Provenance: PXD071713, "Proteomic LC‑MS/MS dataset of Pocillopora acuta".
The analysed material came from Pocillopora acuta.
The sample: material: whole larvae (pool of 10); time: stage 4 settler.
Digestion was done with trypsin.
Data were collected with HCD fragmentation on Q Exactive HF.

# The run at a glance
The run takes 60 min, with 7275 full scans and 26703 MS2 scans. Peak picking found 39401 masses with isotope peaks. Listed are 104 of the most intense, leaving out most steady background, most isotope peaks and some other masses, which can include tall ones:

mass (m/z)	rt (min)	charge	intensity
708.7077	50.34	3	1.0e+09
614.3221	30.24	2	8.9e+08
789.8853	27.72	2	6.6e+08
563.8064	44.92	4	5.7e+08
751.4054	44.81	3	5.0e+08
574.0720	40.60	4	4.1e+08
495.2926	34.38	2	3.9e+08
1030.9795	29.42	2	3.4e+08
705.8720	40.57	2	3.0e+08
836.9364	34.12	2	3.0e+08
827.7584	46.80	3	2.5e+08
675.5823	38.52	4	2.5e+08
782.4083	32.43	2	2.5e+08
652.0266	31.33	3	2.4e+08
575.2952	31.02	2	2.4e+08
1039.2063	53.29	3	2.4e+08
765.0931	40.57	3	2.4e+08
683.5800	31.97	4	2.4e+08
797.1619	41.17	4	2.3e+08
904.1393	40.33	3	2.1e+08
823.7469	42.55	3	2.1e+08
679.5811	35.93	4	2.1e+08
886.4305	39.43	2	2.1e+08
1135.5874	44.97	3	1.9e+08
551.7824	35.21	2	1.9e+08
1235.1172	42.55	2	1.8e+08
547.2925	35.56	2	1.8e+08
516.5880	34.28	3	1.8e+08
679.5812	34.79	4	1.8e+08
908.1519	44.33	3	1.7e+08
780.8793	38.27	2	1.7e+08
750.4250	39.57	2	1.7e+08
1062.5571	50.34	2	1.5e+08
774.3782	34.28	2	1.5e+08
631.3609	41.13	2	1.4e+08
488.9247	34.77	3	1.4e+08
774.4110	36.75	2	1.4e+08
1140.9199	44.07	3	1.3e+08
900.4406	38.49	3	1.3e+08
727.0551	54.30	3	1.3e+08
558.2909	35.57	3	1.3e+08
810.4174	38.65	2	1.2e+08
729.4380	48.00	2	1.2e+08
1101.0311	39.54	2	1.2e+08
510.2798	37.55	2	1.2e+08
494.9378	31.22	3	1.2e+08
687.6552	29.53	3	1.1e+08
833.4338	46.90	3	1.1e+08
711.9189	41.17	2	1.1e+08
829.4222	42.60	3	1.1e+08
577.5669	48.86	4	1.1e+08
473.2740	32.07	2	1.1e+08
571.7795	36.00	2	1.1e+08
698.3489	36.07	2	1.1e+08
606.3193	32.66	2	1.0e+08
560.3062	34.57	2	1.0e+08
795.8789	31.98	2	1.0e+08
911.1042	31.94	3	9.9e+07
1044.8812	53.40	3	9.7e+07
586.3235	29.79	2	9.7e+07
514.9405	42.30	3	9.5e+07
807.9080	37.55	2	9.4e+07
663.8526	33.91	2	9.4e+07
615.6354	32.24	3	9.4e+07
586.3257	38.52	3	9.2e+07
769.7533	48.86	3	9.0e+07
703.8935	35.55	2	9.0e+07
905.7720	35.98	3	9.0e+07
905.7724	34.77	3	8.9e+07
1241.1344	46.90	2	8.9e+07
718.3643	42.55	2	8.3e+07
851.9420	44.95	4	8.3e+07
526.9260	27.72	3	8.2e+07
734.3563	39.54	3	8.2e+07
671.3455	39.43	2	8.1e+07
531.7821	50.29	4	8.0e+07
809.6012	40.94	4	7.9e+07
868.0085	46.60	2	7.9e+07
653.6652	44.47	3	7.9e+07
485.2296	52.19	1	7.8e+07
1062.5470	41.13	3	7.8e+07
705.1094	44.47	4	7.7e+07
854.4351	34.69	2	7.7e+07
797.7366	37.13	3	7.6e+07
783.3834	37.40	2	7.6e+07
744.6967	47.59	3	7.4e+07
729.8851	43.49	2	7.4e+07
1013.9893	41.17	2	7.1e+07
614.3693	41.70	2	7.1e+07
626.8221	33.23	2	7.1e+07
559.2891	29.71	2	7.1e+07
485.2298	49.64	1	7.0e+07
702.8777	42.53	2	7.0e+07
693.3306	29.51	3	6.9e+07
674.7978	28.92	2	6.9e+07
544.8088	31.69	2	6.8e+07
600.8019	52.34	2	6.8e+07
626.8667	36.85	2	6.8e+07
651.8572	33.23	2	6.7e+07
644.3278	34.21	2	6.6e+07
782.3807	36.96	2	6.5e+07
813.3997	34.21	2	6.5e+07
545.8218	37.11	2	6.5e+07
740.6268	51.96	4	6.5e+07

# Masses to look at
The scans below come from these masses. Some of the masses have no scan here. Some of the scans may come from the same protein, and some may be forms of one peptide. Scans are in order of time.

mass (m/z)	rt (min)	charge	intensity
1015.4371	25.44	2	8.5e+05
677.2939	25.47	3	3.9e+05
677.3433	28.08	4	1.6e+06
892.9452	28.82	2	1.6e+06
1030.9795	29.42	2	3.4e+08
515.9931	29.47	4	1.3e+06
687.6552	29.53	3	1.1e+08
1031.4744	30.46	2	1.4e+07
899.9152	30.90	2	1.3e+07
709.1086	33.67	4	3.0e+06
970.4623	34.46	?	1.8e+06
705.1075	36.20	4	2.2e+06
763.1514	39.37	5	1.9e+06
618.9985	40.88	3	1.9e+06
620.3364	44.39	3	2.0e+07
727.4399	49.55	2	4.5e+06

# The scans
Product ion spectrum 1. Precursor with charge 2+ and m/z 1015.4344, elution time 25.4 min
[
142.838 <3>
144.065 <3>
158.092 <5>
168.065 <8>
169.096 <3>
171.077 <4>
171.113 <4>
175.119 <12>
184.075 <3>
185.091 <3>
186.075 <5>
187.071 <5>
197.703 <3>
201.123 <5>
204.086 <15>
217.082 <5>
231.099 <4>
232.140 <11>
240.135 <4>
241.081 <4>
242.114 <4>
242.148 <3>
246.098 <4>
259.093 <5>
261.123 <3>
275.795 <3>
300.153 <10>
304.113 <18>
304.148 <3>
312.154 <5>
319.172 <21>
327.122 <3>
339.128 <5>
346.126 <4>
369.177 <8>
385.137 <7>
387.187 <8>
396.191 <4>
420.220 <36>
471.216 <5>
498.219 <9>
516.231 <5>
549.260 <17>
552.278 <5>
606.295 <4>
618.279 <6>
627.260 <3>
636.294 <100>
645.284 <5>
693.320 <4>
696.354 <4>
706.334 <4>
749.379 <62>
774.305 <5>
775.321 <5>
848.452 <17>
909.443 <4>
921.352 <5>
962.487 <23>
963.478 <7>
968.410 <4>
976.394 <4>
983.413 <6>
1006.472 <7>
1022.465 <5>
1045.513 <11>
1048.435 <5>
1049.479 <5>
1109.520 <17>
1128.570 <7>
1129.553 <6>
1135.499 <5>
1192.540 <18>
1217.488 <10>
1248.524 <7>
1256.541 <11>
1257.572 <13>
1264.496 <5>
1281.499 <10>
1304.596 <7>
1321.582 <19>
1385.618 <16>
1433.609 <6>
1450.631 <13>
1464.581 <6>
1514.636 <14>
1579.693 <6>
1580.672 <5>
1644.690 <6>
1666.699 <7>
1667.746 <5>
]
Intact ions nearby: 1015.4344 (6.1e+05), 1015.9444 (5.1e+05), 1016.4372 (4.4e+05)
Top hit: ADLSEEEM(+15.99)M(+15.99)NVISETSGR
Conf.: firm
Runners-up: none in contention
Fragment matches:
158.092	y1-NH3
175.119	y1
187.071	b2
201.123	internal-LS
217.082	internal-SE
231.099	internal-ET
232.140	y2
241.081	internal-EE-H2O
259.093	internal-EE
300.153	b3
319.172	y3
346.126	internal-SEE
369.177	b4-H2O
387.187	b4
420.220	y4
498.219	b5-H2O
516.231	b5
549.260	y5
618.279	y6-H2O
627.260	b6-H2O
636.294	y6
749.379	y7
774.305	b7
848.452	y8
921.352	b8
962.487	y9
1109.520	y10
1256.541	y11
1281.499	b11
1385.618	y12
1464.581	b13-NH3
1514.636	y13
1579.693	y14-CH4SO

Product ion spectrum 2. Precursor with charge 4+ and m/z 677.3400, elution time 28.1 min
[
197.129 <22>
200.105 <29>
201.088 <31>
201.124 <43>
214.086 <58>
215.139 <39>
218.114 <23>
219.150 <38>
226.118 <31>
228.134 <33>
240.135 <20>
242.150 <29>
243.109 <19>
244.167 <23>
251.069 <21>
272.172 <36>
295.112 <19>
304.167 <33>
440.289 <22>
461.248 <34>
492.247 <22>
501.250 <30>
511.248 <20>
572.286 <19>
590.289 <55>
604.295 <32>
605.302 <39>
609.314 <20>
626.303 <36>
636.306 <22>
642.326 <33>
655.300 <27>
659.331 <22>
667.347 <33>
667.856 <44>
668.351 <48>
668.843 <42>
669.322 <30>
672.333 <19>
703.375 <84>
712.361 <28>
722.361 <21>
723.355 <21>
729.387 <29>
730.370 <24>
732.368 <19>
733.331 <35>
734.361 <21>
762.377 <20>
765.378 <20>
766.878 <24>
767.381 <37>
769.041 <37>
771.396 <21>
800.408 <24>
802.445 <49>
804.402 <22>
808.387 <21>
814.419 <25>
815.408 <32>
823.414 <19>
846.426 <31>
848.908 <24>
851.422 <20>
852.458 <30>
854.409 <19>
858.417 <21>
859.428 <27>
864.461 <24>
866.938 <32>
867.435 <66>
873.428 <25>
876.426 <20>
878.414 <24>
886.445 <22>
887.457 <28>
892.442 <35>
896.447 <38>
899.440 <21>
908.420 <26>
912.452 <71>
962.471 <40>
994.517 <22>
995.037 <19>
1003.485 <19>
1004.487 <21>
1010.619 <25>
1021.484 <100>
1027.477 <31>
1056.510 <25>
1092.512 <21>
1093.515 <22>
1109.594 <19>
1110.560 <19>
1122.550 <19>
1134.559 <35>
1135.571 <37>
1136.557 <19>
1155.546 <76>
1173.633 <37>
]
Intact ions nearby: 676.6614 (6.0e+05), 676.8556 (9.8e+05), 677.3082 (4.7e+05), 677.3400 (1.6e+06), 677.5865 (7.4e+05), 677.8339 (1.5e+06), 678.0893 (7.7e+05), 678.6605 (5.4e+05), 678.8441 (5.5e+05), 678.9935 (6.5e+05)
Top hit: FGVVHGSVEVHFQPSHC(+57.02)VIETGQR
Conf.: good
Runners-up: none in contention
Fragment matches:
304.167	b3
461.248	y4
572.286	y5-H2O
590.289	y5
703.375	y6
712.361	b13++
802.445	y7
804.402	b15++
912.452	b9
962.471	y8
1003.485	y17-NH3++

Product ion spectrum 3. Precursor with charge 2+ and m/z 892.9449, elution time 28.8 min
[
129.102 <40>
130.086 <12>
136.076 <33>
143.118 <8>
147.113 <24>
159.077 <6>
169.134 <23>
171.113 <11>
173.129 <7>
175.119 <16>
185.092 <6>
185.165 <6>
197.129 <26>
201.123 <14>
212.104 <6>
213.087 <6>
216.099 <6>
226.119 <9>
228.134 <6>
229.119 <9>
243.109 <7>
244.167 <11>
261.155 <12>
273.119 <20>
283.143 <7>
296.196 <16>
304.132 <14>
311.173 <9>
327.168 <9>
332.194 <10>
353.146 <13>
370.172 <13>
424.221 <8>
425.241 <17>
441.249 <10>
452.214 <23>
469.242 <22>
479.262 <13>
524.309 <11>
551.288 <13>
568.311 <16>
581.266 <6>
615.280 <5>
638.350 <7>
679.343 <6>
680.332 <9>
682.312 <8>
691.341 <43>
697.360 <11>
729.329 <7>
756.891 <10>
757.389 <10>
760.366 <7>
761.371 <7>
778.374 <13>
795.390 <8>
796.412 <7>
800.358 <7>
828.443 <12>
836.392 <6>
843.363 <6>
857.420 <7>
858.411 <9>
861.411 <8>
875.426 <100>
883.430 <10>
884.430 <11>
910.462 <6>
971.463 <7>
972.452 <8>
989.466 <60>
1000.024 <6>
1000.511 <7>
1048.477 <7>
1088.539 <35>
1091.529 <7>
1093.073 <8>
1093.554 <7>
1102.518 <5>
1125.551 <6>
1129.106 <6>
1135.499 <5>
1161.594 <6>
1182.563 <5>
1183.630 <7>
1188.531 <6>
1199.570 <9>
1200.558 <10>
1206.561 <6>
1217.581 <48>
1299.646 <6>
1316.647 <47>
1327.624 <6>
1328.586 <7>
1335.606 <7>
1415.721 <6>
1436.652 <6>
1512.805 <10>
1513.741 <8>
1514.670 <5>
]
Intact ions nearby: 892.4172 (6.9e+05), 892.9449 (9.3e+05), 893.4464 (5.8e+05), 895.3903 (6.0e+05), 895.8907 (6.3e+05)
Top hit: TGNPVVEVNPSPDFANK
Conf.: firm
Runners-up: none in contention
Fragment matches:
129.102	y1-H2O
130.086	y1-NH3
147.113	y1
159.077	b2
169.134	internal-PV-CO
185.092	internal-PS
197.129	internal-PV
201.123	internal-VE-CO
212.104	internal-NP
213.087	internal-PD
229.119	internal-VE
261.155	y2
273.119	b3
296.196	internal-PVV
311.173	internal-NPV
332.194	y3
353.146	b4-NH3
370.172	b4
425.241	internal-PVVE
441.249	a5
452.214	b5-NH3
469.242	b5
479.262	y4
524.309	internal-PVVEV
551.288	b6-NH3
568.311	b6
615.280	internal-PSPDFA
638.350	internal-PVVEVN
679.343	b7-H2O
680.332	b7-NH3
691.341	y6
697.360	b7
756.891	y14++
757.389	y14++ iso1
760.366	y7-H2O
778.374	y7
796.412	b8
857.420	y8-H2O
875.426	y8
884.430	parent-NH3++
910.462	b9
971.463	y9-H2O
972.452	y9-NH3
989.466	y9
1088.539	y10
1199.570	y11-H2O
1200.558	y11-NH3
1217.581	y11
1316.647	y12
1415.721	y13

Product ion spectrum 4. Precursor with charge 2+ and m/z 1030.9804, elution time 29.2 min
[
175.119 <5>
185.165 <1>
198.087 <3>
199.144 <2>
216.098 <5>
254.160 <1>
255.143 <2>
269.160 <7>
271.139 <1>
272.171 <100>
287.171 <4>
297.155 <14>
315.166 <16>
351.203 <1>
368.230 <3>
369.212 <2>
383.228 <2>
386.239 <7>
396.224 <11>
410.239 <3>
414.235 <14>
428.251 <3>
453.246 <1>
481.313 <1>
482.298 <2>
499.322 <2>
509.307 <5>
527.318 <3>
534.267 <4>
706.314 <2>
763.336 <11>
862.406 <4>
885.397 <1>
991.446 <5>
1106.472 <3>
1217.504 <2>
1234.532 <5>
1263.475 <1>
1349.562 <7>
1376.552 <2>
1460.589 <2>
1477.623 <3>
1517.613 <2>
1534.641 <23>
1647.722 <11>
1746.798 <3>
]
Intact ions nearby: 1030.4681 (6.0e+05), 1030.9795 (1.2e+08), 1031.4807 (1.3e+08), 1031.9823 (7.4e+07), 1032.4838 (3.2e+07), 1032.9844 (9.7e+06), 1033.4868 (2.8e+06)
Top hit: GGTVVIGQDQDEVGGDFDPR
Conf.: firm
Runners-up: none in contention
Fragment matches:
175.119	y1
198.087	b3-H2O
199.144	internal-VV
216.098	b3
254.160	y2-H2O
255.143	y2-NH3
272.171	y2
287.171	a4
297.155	b4-H2O
315.166	b4
386.239	a5
396.224	b5-H2O
414.235	b5
499.322	a6
509.307	b6-H2O
527.318	b6
534.267	y4
706.314	y6
763.336	y7
862.406	y8
991.446	y9
1106.472	y10
1217.504	y11-NH3
1234.532	y11
1349.562	y12
1460.589	y13-NH3
1477.623	y13
1517.613	y14-NH3
1534.641	y14
1647.722	y15
1746.798	y16

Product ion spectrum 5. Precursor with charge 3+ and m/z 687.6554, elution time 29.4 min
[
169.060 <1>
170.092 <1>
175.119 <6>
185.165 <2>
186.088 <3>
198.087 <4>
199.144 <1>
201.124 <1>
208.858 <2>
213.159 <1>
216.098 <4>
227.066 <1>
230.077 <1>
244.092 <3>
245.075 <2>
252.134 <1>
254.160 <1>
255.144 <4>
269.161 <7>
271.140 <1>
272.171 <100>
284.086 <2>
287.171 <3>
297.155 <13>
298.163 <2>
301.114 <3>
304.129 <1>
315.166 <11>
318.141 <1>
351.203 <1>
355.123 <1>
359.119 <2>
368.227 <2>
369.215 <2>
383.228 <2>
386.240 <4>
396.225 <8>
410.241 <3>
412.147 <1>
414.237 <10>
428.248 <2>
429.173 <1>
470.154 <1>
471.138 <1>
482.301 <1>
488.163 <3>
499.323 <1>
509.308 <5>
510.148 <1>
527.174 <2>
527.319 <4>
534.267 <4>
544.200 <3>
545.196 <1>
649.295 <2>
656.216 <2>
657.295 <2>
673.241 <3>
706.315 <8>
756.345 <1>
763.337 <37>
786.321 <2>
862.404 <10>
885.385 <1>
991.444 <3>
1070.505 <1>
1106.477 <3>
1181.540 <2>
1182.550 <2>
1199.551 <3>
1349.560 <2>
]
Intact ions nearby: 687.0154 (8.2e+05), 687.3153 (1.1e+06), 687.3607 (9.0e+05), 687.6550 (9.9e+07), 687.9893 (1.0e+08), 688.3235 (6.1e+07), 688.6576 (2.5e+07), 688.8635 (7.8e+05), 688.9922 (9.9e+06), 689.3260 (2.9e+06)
Same neutral mass as scan 4, in a different charge state and at about the same time. Recurring here: scan 4's y2, y4, y6, y7, y8, y9, y10 and y12.
Top hit: GGTVVIGQDQDEVGGDFDPR
Conf.: firm
Runners-up: none in contention
Fragment matches:
175.119	y1
185.165	internal-VI-CO
186.088	internal-GQ
198.087	b3-H2O
199.144	internal-VV
201.124	internal-TV
213.159	internal-VI
216.098	b3
227.066	internal-DE-H2O
230.077	internal-GGD
244.092	internal-QD
245.075	internal-DE
254.160	y2-H2O
255.144	y2-NH3
272.171	y2
287.171	a4
297.155	b4-H2O
301.114	internal-GQD
315.166	b4
359.119	internal-DQD
386.240	a5
396.225	b5-H2O
414.237	b5
429.173	internal-GQDQ
488.163	internal-DQDE
499.323	a6
509.308	b6-H2O
527.319	b6
534.267	y4
649.295	y5
706.315	y6
763.337	y7
862.404	y8
991.444	y9
1070.505	b11
1106.477	y10
1181.540	b12-H2O
1182.550	b12-H2O iso1
1199.551	b12
1349.560	y12

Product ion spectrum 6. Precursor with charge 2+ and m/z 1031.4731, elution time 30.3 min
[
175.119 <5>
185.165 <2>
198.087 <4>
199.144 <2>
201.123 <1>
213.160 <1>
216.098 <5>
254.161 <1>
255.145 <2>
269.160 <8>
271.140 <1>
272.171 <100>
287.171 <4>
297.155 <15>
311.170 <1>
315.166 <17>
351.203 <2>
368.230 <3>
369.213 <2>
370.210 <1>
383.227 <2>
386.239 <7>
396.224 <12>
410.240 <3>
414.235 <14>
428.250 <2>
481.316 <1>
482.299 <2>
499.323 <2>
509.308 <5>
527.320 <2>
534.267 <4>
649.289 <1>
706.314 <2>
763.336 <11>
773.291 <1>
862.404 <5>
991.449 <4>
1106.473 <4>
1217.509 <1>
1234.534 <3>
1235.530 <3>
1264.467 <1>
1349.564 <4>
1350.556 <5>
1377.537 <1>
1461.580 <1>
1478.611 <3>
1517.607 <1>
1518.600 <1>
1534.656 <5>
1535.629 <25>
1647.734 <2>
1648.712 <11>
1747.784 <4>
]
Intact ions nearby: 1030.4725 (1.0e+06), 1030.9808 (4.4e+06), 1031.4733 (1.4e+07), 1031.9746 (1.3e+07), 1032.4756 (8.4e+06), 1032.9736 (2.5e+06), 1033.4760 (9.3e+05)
Compared with scan 4, this peptide measures about 0.99 Da heavier. The peaks in common include scan 4's y4, y6, y7, y8, y9, y10, y11 and y12. Moved by the same mass: that scan's y13 to 1478.611, y14 to 1535.629, y15 to 1648.712, y16 to 1747.784.
Top hit: GGTVVIGQ(+0.98)DQDEVGGDFDPR
Conf.: tentative
Runners-up: GGTVVIGQDQ(+0.98)DEVGGDFDPR [speculative]
Fragment matches, taking the likeliest candidate:
175.119	y1
185.165	internal-VI-CO
198.087	b3-H2O
199.144	internal-VV
201.123	internal-TV
213.160	internal-VI
216.098	b3
254.161	y2-H2O
255.145	y2-NH3
272.171	y2
287.171	a4
297.155	b4-H2O
315.166	b4
386.239	a5
396.224	b5-H2O
414.235	b5
499.323	a6
509.308	b6-H2O
527.320	b6
534.267	y4
649.289	y5
706.314	y6
763.336	y7
862.404	y8
991.449	y9
1106.473	y10
1217.509	y11-NH3
1234.534	y11
1235.530	y11 iso1
1349.564	y12
1350.556	y12 iso1
1461.580	y13-NH3
1478.611	y13
1517.607	y14-H2O
1518.600	y14-NH3
1535.629	y14
1648.712	y15
1747.784	y16

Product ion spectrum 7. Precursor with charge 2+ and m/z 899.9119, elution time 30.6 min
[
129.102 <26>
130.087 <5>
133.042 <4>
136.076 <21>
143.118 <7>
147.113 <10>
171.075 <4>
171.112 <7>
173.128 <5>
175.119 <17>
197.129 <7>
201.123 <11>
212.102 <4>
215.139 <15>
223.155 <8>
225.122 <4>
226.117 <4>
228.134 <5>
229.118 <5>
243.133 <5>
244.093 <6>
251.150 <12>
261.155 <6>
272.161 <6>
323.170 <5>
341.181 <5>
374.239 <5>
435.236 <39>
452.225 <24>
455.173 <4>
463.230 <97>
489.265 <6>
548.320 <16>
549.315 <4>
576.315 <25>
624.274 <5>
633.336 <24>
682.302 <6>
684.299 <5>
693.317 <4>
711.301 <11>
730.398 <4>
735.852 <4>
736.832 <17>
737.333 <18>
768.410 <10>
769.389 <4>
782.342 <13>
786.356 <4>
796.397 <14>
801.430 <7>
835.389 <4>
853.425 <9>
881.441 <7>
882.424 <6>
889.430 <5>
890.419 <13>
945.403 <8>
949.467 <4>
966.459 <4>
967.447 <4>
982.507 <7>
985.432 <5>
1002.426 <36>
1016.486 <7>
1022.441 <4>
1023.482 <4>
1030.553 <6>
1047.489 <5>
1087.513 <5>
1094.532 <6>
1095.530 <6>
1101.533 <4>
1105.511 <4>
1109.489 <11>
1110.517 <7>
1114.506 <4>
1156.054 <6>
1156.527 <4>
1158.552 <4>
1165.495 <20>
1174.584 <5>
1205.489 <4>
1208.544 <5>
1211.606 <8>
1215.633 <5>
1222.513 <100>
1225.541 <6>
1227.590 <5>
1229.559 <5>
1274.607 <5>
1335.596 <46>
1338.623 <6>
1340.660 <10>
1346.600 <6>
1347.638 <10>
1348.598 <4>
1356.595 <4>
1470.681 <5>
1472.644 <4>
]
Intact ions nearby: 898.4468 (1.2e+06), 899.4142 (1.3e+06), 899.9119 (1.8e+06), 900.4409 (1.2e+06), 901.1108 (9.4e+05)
Top hit: ISTSDSVSDDVQDAFGR
Conf.: fair
Runners-up: none in contention
Fragment matches:
173.128	a2
175.119	y1
201.123	b2
889.430	y8-H2O
1022.441	y9
1109.489	y10
1208.544	y11
Probably co-isolated: ELDDLNERLEEQGGATQAQIDLNK, 3+, precursor 900.44. Ions: y1 147.113, b2 243.133, y2 261.155, y3 374.239, y4 489.265, y9 1030.553, y12 1215.633, b10 1227.590

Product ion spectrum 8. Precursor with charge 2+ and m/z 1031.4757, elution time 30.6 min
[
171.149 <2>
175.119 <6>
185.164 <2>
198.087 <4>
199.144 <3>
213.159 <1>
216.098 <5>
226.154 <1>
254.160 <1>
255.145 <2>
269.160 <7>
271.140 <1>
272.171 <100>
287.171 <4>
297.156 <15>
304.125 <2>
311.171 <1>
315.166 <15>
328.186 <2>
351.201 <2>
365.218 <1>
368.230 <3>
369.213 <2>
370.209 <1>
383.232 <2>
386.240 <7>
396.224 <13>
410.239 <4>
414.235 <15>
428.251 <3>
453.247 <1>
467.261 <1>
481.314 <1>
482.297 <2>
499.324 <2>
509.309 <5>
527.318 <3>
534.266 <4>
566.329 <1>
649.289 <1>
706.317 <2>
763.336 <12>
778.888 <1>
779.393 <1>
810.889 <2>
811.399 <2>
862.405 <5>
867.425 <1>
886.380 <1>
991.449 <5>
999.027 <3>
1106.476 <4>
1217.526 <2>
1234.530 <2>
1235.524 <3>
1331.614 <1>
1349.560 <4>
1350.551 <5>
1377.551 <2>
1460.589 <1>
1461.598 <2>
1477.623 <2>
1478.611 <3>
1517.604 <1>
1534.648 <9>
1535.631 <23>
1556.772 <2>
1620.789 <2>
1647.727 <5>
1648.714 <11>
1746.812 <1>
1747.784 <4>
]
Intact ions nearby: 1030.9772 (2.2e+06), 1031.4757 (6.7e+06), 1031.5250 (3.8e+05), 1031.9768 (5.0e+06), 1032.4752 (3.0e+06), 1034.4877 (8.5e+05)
Relative to scan 4, the neutral mass is about 0.99 Da heavier. Shared peaks include that scan's y1, y2, y4, y6, y7, y8, y9 and y10. Moved by the same mass: that scan's y11 to 1235.524, y12 to 1350.551, y13 to 1478.611, y14 to 1535.631, y15 to 1648.714.
Top hit: GGTVVIGQDQ(+0.98)DEVGGDFDPR
Conf.: tentative
Runners-up: GGTVVIGQ(+0.98)DQDEVGGDFDPR [speculative]; GGTVVIGQDQDEVGGDFDPR selected as M+1 [speculative]
Fragment matches, taking the likeliest candidate:
171.149	internal-VV-CO
175.119	y1
185.164	internal-VI-CO
198.087	b3-H2O
199.144	internal-VV
213.159	internal-VI
216.098	b3
254.160	y2-H2O
255.145	y2-NH3
272.171	y2
287.171	a4
297.156	b4-H2O
315.166	b4
386.240	a5
396.224	b5-H2O
414.235	b5
499.324	a6
509.309	b6-H2O
527.318	b6
534.266	y4
566.329	b7-H2O
649.289	y5
706.317	y6
763.336	y7
862.405	y8
991.449	y9
1106.476	y10
1235.524	y11
1350.551	y12
1460.589	y13-H2O
1461.598	y13-H2O iso1
1478.611	y13
1517.604	y14-H2O
1535.631	y14
1648.714	y15
1747.784	y16

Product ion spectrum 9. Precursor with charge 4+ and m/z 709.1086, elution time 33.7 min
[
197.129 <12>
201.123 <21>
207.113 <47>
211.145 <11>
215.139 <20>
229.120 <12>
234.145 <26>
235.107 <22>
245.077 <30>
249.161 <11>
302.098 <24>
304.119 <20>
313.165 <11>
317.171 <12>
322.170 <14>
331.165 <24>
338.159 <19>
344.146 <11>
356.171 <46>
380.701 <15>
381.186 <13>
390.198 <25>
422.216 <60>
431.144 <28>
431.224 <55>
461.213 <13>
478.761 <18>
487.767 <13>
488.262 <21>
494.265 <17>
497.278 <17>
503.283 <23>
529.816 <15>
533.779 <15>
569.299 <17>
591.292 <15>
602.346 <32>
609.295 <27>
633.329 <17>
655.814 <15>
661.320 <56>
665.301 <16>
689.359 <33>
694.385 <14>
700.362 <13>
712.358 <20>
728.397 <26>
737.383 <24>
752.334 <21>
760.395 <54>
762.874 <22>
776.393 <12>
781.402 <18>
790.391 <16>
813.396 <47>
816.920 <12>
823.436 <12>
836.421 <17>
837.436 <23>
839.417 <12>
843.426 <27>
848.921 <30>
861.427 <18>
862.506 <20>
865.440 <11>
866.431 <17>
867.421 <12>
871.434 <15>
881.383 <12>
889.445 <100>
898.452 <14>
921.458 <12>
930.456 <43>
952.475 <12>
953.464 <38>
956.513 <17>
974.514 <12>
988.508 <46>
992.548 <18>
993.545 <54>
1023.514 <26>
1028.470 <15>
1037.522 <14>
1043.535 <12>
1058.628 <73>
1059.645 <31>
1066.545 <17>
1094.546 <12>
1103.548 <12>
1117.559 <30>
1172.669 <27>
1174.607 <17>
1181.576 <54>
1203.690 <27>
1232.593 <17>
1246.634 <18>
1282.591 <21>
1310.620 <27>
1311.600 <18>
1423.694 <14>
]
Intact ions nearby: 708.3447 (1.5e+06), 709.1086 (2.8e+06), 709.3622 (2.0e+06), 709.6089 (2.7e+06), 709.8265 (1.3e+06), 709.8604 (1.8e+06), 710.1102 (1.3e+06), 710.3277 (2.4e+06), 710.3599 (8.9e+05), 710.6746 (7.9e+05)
Top hit: AFHPAHVTIYATTLEDLSEKDIM(+15.99)SK
Conf.: firm
Runners-up: none in contention
Fragment matches:
197.129	internal-TI-H2O
201.123	internal-VT
207.113	internal-YA-CO
215.139	internal-TI
229.120	internal-DL
234.145	y2
235.107	internal-YA
245.077	internal-ED
331.165	b6++
338.159	b3-H2O
356.171	b3
380.701	b7++
381.186	y3
422.216	b8-H2O++
431.224	b8++
478.761	b9-H2O++
487.767	b9++
494.265	y4
533.779	y9++
569.299	b10++
591.292	y10++
609.295	y5
633.329	a6
655.814	y11++
661.320	b6
712.358	y12++
737.383	y6
760.395	b7
762.874	y13++
781.402	y14-CH4SO++
813.396	y14++
816.920	y15-CH4SO++
843.426	b8-H2O
848.921	y15++
861.427	b8
866.431	y7
867.421	b23+++
898.452	y16-CH4SO++
921.458	y24+++
930.456	y16++
953.464	y8
956.513	b9-H2O
974.514	b9
1037.522	y18++
1066.545	y9
1181.576	y10
1310.620	y11
1423.694	y12

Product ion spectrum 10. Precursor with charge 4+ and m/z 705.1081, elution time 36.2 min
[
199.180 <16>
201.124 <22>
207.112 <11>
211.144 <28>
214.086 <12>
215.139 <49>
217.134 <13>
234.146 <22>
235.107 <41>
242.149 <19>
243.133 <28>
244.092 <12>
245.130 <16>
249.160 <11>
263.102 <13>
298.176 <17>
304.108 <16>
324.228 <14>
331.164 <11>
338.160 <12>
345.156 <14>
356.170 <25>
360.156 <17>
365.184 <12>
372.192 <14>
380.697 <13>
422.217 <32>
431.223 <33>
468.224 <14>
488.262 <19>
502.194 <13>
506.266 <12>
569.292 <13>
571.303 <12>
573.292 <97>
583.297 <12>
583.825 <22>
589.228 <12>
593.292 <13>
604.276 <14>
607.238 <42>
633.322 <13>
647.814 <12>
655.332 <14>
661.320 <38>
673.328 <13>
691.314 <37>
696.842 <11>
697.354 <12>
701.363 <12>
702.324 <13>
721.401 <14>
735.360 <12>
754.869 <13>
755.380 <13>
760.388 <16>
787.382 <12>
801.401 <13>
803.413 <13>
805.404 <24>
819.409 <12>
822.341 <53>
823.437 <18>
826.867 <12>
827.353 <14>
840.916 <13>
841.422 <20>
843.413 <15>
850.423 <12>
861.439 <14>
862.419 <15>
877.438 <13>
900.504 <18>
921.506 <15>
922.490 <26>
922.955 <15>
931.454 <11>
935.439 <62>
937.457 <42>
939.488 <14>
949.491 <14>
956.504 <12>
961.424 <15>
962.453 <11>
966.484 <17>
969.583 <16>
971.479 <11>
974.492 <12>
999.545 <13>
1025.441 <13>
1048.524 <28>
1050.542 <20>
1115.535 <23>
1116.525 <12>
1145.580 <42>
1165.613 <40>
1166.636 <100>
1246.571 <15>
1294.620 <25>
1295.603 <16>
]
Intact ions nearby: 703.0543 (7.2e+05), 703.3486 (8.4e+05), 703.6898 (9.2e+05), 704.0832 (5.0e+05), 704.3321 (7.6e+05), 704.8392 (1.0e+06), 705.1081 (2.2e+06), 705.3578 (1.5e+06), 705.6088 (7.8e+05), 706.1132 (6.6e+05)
Against scan 9, this peptide measures about 16.00 Da lighter. Shared peaks include that scan's b6, b6++, b7, b7++, b8, b8++, b10++ and y2. Moved by the same mass: that scan's y3 to 365.184, y5 to 593.292, y7 to 850.423, y8 to 937.457, y9 to 1050.542.
Top hit: AFHPAHVTIYATTLEDLSEKDIMSK
Conf.: firm
Runners-up: none in contention
Fragment matches:
234.146	y2
331.164	b6++
338.160	b3-H2O
356.170	b3
365.184	y3
380.697	b7++
422.217	b8-H2O++
431.223	b8++
569.292	b10++
583.297	y10++
593.292	y5
633.322	a6
647.814	y11++
655.332	b12++
661.320	b6
721.401	y6
754.869	y13++
760.388	b7
805.404	y14++
840.916	y15++
841.422	y15++ iso1
843.413	b8-H2O
850.423	y7
861.439	b8
937.457	y8
956.504	b9-H2O
1050.542	y9
1294.620	y11
Probably co-isolated: DFPLLMSHYER, 2+, precursor 704.34. Ions: b2 263.102, b3 360.156, y5 691.314, y7 935.439, y8 1048.524, y9 1145.580

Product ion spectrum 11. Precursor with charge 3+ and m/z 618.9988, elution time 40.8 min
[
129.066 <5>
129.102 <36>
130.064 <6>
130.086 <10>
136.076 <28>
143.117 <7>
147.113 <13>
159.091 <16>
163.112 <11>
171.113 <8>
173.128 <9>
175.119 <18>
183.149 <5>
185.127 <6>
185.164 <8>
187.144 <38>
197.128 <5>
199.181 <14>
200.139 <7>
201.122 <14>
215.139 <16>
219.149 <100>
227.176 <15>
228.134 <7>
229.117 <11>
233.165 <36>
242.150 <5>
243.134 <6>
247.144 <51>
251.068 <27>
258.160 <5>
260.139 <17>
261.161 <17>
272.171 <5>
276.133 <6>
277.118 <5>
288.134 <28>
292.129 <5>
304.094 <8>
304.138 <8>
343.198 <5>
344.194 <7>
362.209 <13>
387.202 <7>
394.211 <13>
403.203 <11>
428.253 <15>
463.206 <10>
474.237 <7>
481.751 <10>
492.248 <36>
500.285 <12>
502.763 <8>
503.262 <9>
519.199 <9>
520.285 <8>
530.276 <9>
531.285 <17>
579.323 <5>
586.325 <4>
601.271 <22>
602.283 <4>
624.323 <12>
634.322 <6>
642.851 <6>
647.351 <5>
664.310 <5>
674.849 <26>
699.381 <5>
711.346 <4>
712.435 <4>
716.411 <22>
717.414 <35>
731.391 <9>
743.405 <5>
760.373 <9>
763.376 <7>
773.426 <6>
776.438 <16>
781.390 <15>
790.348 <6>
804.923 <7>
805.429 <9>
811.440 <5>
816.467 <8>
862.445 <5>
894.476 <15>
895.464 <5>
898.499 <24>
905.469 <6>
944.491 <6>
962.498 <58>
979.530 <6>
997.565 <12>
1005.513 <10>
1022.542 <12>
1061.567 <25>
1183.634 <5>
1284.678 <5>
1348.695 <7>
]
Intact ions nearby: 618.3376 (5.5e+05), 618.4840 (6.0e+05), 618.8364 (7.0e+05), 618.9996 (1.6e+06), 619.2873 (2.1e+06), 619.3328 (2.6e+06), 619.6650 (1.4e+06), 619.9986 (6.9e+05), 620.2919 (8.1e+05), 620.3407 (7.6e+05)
Top hit: FVFITWVGEGVKPM(+15.99)TK
Conf.: firm
Runners-up: none in contention
Fragment matches:
129.102	y1-H2O
130.086	y1-NH3
147.113	y1
159.091	imm(W)
219.149	a2
247.144	b2
344.194	internal-FIT-H2O
362.209	internal-FIT
387.202	internal-TWV
394.211	b3
428.253	y4-CH4SO
474.237	y4-H2O
481.751	y9++
492.248	y4
500.285	internal-ITWV
531.285	y10++
624.323	y11++
642.851	y12-CH4SO++
674.849	y12++
712.435	y7-CH4SO
731.391	y13++
776.438	y7
804.923	y14++
805.429	y14++ iso1
898.499	y9-CH4SO
905.469	y8
944.491	y9-H2O
962.498	y9
997.565	y10-CH4SO
1061.567	y10
1348.695	y12

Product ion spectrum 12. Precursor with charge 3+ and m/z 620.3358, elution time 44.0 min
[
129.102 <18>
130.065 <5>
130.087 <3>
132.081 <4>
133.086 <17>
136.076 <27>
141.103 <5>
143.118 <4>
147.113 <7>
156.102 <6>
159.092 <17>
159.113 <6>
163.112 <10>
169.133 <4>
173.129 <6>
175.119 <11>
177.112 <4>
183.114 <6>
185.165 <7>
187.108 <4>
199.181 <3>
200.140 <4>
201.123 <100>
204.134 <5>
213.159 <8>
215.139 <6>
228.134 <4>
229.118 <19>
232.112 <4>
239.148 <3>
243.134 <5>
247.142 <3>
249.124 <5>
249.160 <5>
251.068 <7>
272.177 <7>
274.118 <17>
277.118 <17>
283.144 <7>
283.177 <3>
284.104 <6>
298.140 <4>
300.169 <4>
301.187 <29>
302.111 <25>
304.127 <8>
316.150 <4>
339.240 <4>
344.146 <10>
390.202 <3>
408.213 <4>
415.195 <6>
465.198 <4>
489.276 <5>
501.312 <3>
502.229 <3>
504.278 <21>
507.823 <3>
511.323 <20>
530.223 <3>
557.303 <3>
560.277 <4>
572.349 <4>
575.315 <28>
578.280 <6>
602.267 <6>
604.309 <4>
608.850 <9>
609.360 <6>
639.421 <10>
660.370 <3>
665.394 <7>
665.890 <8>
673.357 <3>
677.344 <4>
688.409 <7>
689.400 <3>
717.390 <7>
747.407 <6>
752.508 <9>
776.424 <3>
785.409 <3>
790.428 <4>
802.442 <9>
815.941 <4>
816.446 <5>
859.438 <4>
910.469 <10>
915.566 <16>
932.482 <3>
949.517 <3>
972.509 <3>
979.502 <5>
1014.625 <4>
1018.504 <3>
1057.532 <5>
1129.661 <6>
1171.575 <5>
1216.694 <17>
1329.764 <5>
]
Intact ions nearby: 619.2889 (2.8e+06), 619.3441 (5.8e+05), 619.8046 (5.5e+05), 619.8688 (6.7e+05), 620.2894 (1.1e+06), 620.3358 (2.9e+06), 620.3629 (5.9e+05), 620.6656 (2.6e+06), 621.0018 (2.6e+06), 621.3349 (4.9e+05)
Top hit: not identified

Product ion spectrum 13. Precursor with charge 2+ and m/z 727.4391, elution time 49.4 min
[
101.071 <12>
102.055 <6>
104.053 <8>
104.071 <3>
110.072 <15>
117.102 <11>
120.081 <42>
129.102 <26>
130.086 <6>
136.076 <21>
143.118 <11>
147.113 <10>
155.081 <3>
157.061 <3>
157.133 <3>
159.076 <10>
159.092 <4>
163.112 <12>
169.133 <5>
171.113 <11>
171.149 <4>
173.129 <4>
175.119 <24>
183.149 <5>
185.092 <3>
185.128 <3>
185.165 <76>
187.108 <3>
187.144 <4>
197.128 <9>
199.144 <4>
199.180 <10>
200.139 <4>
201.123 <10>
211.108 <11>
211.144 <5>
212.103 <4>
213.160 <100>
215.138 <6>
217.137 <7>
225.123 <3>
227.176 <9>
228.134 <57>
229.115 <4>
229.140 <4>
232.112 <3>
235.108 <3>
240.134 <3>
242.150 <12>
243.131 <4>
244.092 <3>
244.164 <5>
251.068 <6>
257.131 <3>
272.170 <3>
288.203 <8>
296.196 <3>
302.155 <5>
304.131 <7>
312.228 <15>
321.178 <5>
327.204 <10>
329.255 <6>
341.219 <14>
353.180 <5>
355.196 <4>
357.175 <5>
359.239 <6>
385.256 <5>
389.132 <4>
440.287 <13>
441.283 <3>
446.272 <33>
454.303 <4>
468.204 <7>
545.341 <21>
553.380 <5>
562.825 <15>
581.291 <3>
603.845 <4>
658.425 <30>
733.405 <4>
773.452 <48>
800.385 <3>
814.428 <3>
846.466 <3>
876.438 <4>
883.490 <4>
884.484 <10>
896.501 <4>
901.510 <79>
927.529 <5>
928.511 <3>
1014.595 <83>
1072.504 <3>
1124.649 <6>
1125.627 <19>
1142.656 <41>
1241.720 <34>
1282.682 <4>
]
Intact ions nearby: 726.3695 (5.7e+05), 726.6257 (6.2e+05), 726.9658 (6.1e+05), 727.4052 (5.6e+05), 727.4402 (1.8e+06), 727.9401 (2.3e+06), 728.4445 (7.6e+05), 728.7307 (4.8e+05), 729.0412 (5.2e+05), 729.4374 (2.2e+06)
Top hit: LVVQLQDLVSALR
Conf.: firm
Runners-up: none in contention
Fragment matches:
101.071	imm(Q)
157.133	internal-AL-CO
159.076	internal-SA
171.149	internal-VV-CO
175.119	y1
185.128	internal-AL
185.165	a2
187.108	internal-VS
199.144	internal-VV
200.139	internal-VQ-CO
213.160	b2
228.134	internal-VQ
242.150	internal-QL
244.092	internal-QD
288.203	y2
312.228	b3
327.204	internal-VVQ
341.219	internal-VQL
357.175	internal-LQD
359.239	y3
440.287	b4
446.272	y4
545.341	y5
562.825	y10-H2O++
658.425	y6
773.452	y7
884.484	y8-NH3
901.510	y8
1014.595	y9
1124.649	y10-H2O
1125.627	y10-NH3
1142.656	y10
1241.720	y11

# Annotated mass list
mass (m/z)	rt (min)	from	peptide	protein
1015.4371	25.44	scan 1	ADLSEEEM(+15.99)M(+15.99)NVISETSGR	Coactosin-like protein (A0A3M6T500)
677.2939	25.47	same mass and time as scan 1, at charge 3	ADLSEEEM(+15.99)M(+15.99)NVISETSGR	Coactosin-like protein (A0A3M6T500)
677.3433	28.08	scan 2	FGVVHGSVEVHFQPSHC(+57.02)VIETGQR	Coactosin-like protein (A0A3M6T500)
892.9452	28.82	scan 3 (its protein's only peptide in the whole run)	TGNPVVEVNPSPDFANK	MACPF domain-containing protein (A0AAU9WI94) (rests on one peptide)
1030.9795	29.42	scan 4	GGTVVIGQDQDEVGGDFDPR	Pentraxin family member (A0A3M6TF94)
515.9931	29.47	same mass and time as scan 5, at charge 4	GGTVVIGQDQDEVGGDFDPR	Pentraxin family member (A0A3M6TF94)
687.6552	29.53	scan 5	GGTVVIGQDQDEVGGDFDPR	Pentraxin family member (A0A3M6TF94)
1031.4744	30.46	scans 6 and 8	GGTVVIGQ(+0.98)DQDEVGGDFDPR (site uncertain)	Pentraxin family member (A0A3M6TF94)
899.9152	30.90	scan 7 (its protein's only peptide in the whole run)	ISTSDSVSDDVQDAFGR (uncertain)	CARD domain-containing protein (A0AAU9XP50), if the peptide is right (rests on one peptide)
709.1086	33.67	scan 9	AFHPAHVTIYATTLEDLSEKDIM(+15.99)SK	Coactosin-like protein (A0A3M6T500)
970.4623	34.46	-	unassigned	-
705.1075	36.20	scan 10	AFHPAHVTIYATTLEDLSEKDIMSK	Coactosin-like protein (A0A3M6T500)
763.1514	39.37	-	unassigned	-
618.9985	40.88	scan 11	FVFITWVGEGVKPM(+15.99)TK	Coactosin-like protein (A0A3M6T500)
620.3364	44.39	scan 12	unassigned	-
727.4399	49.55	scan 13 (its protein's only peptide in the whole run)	LVVQLQDLVSALR	CARMIL C-terminal domain-containing protein (A0A3M6TYR5) (rests on one peptide)

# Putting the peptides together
- Scans 1, 2, 9, 10 and 11: 4 peptides of Coactosin-like protein (pdam_00023322, A0A3M6T500, Pocillopora damicornis). These scans cover residues 103-144, 263-278 and 291-315 of its 327 residues.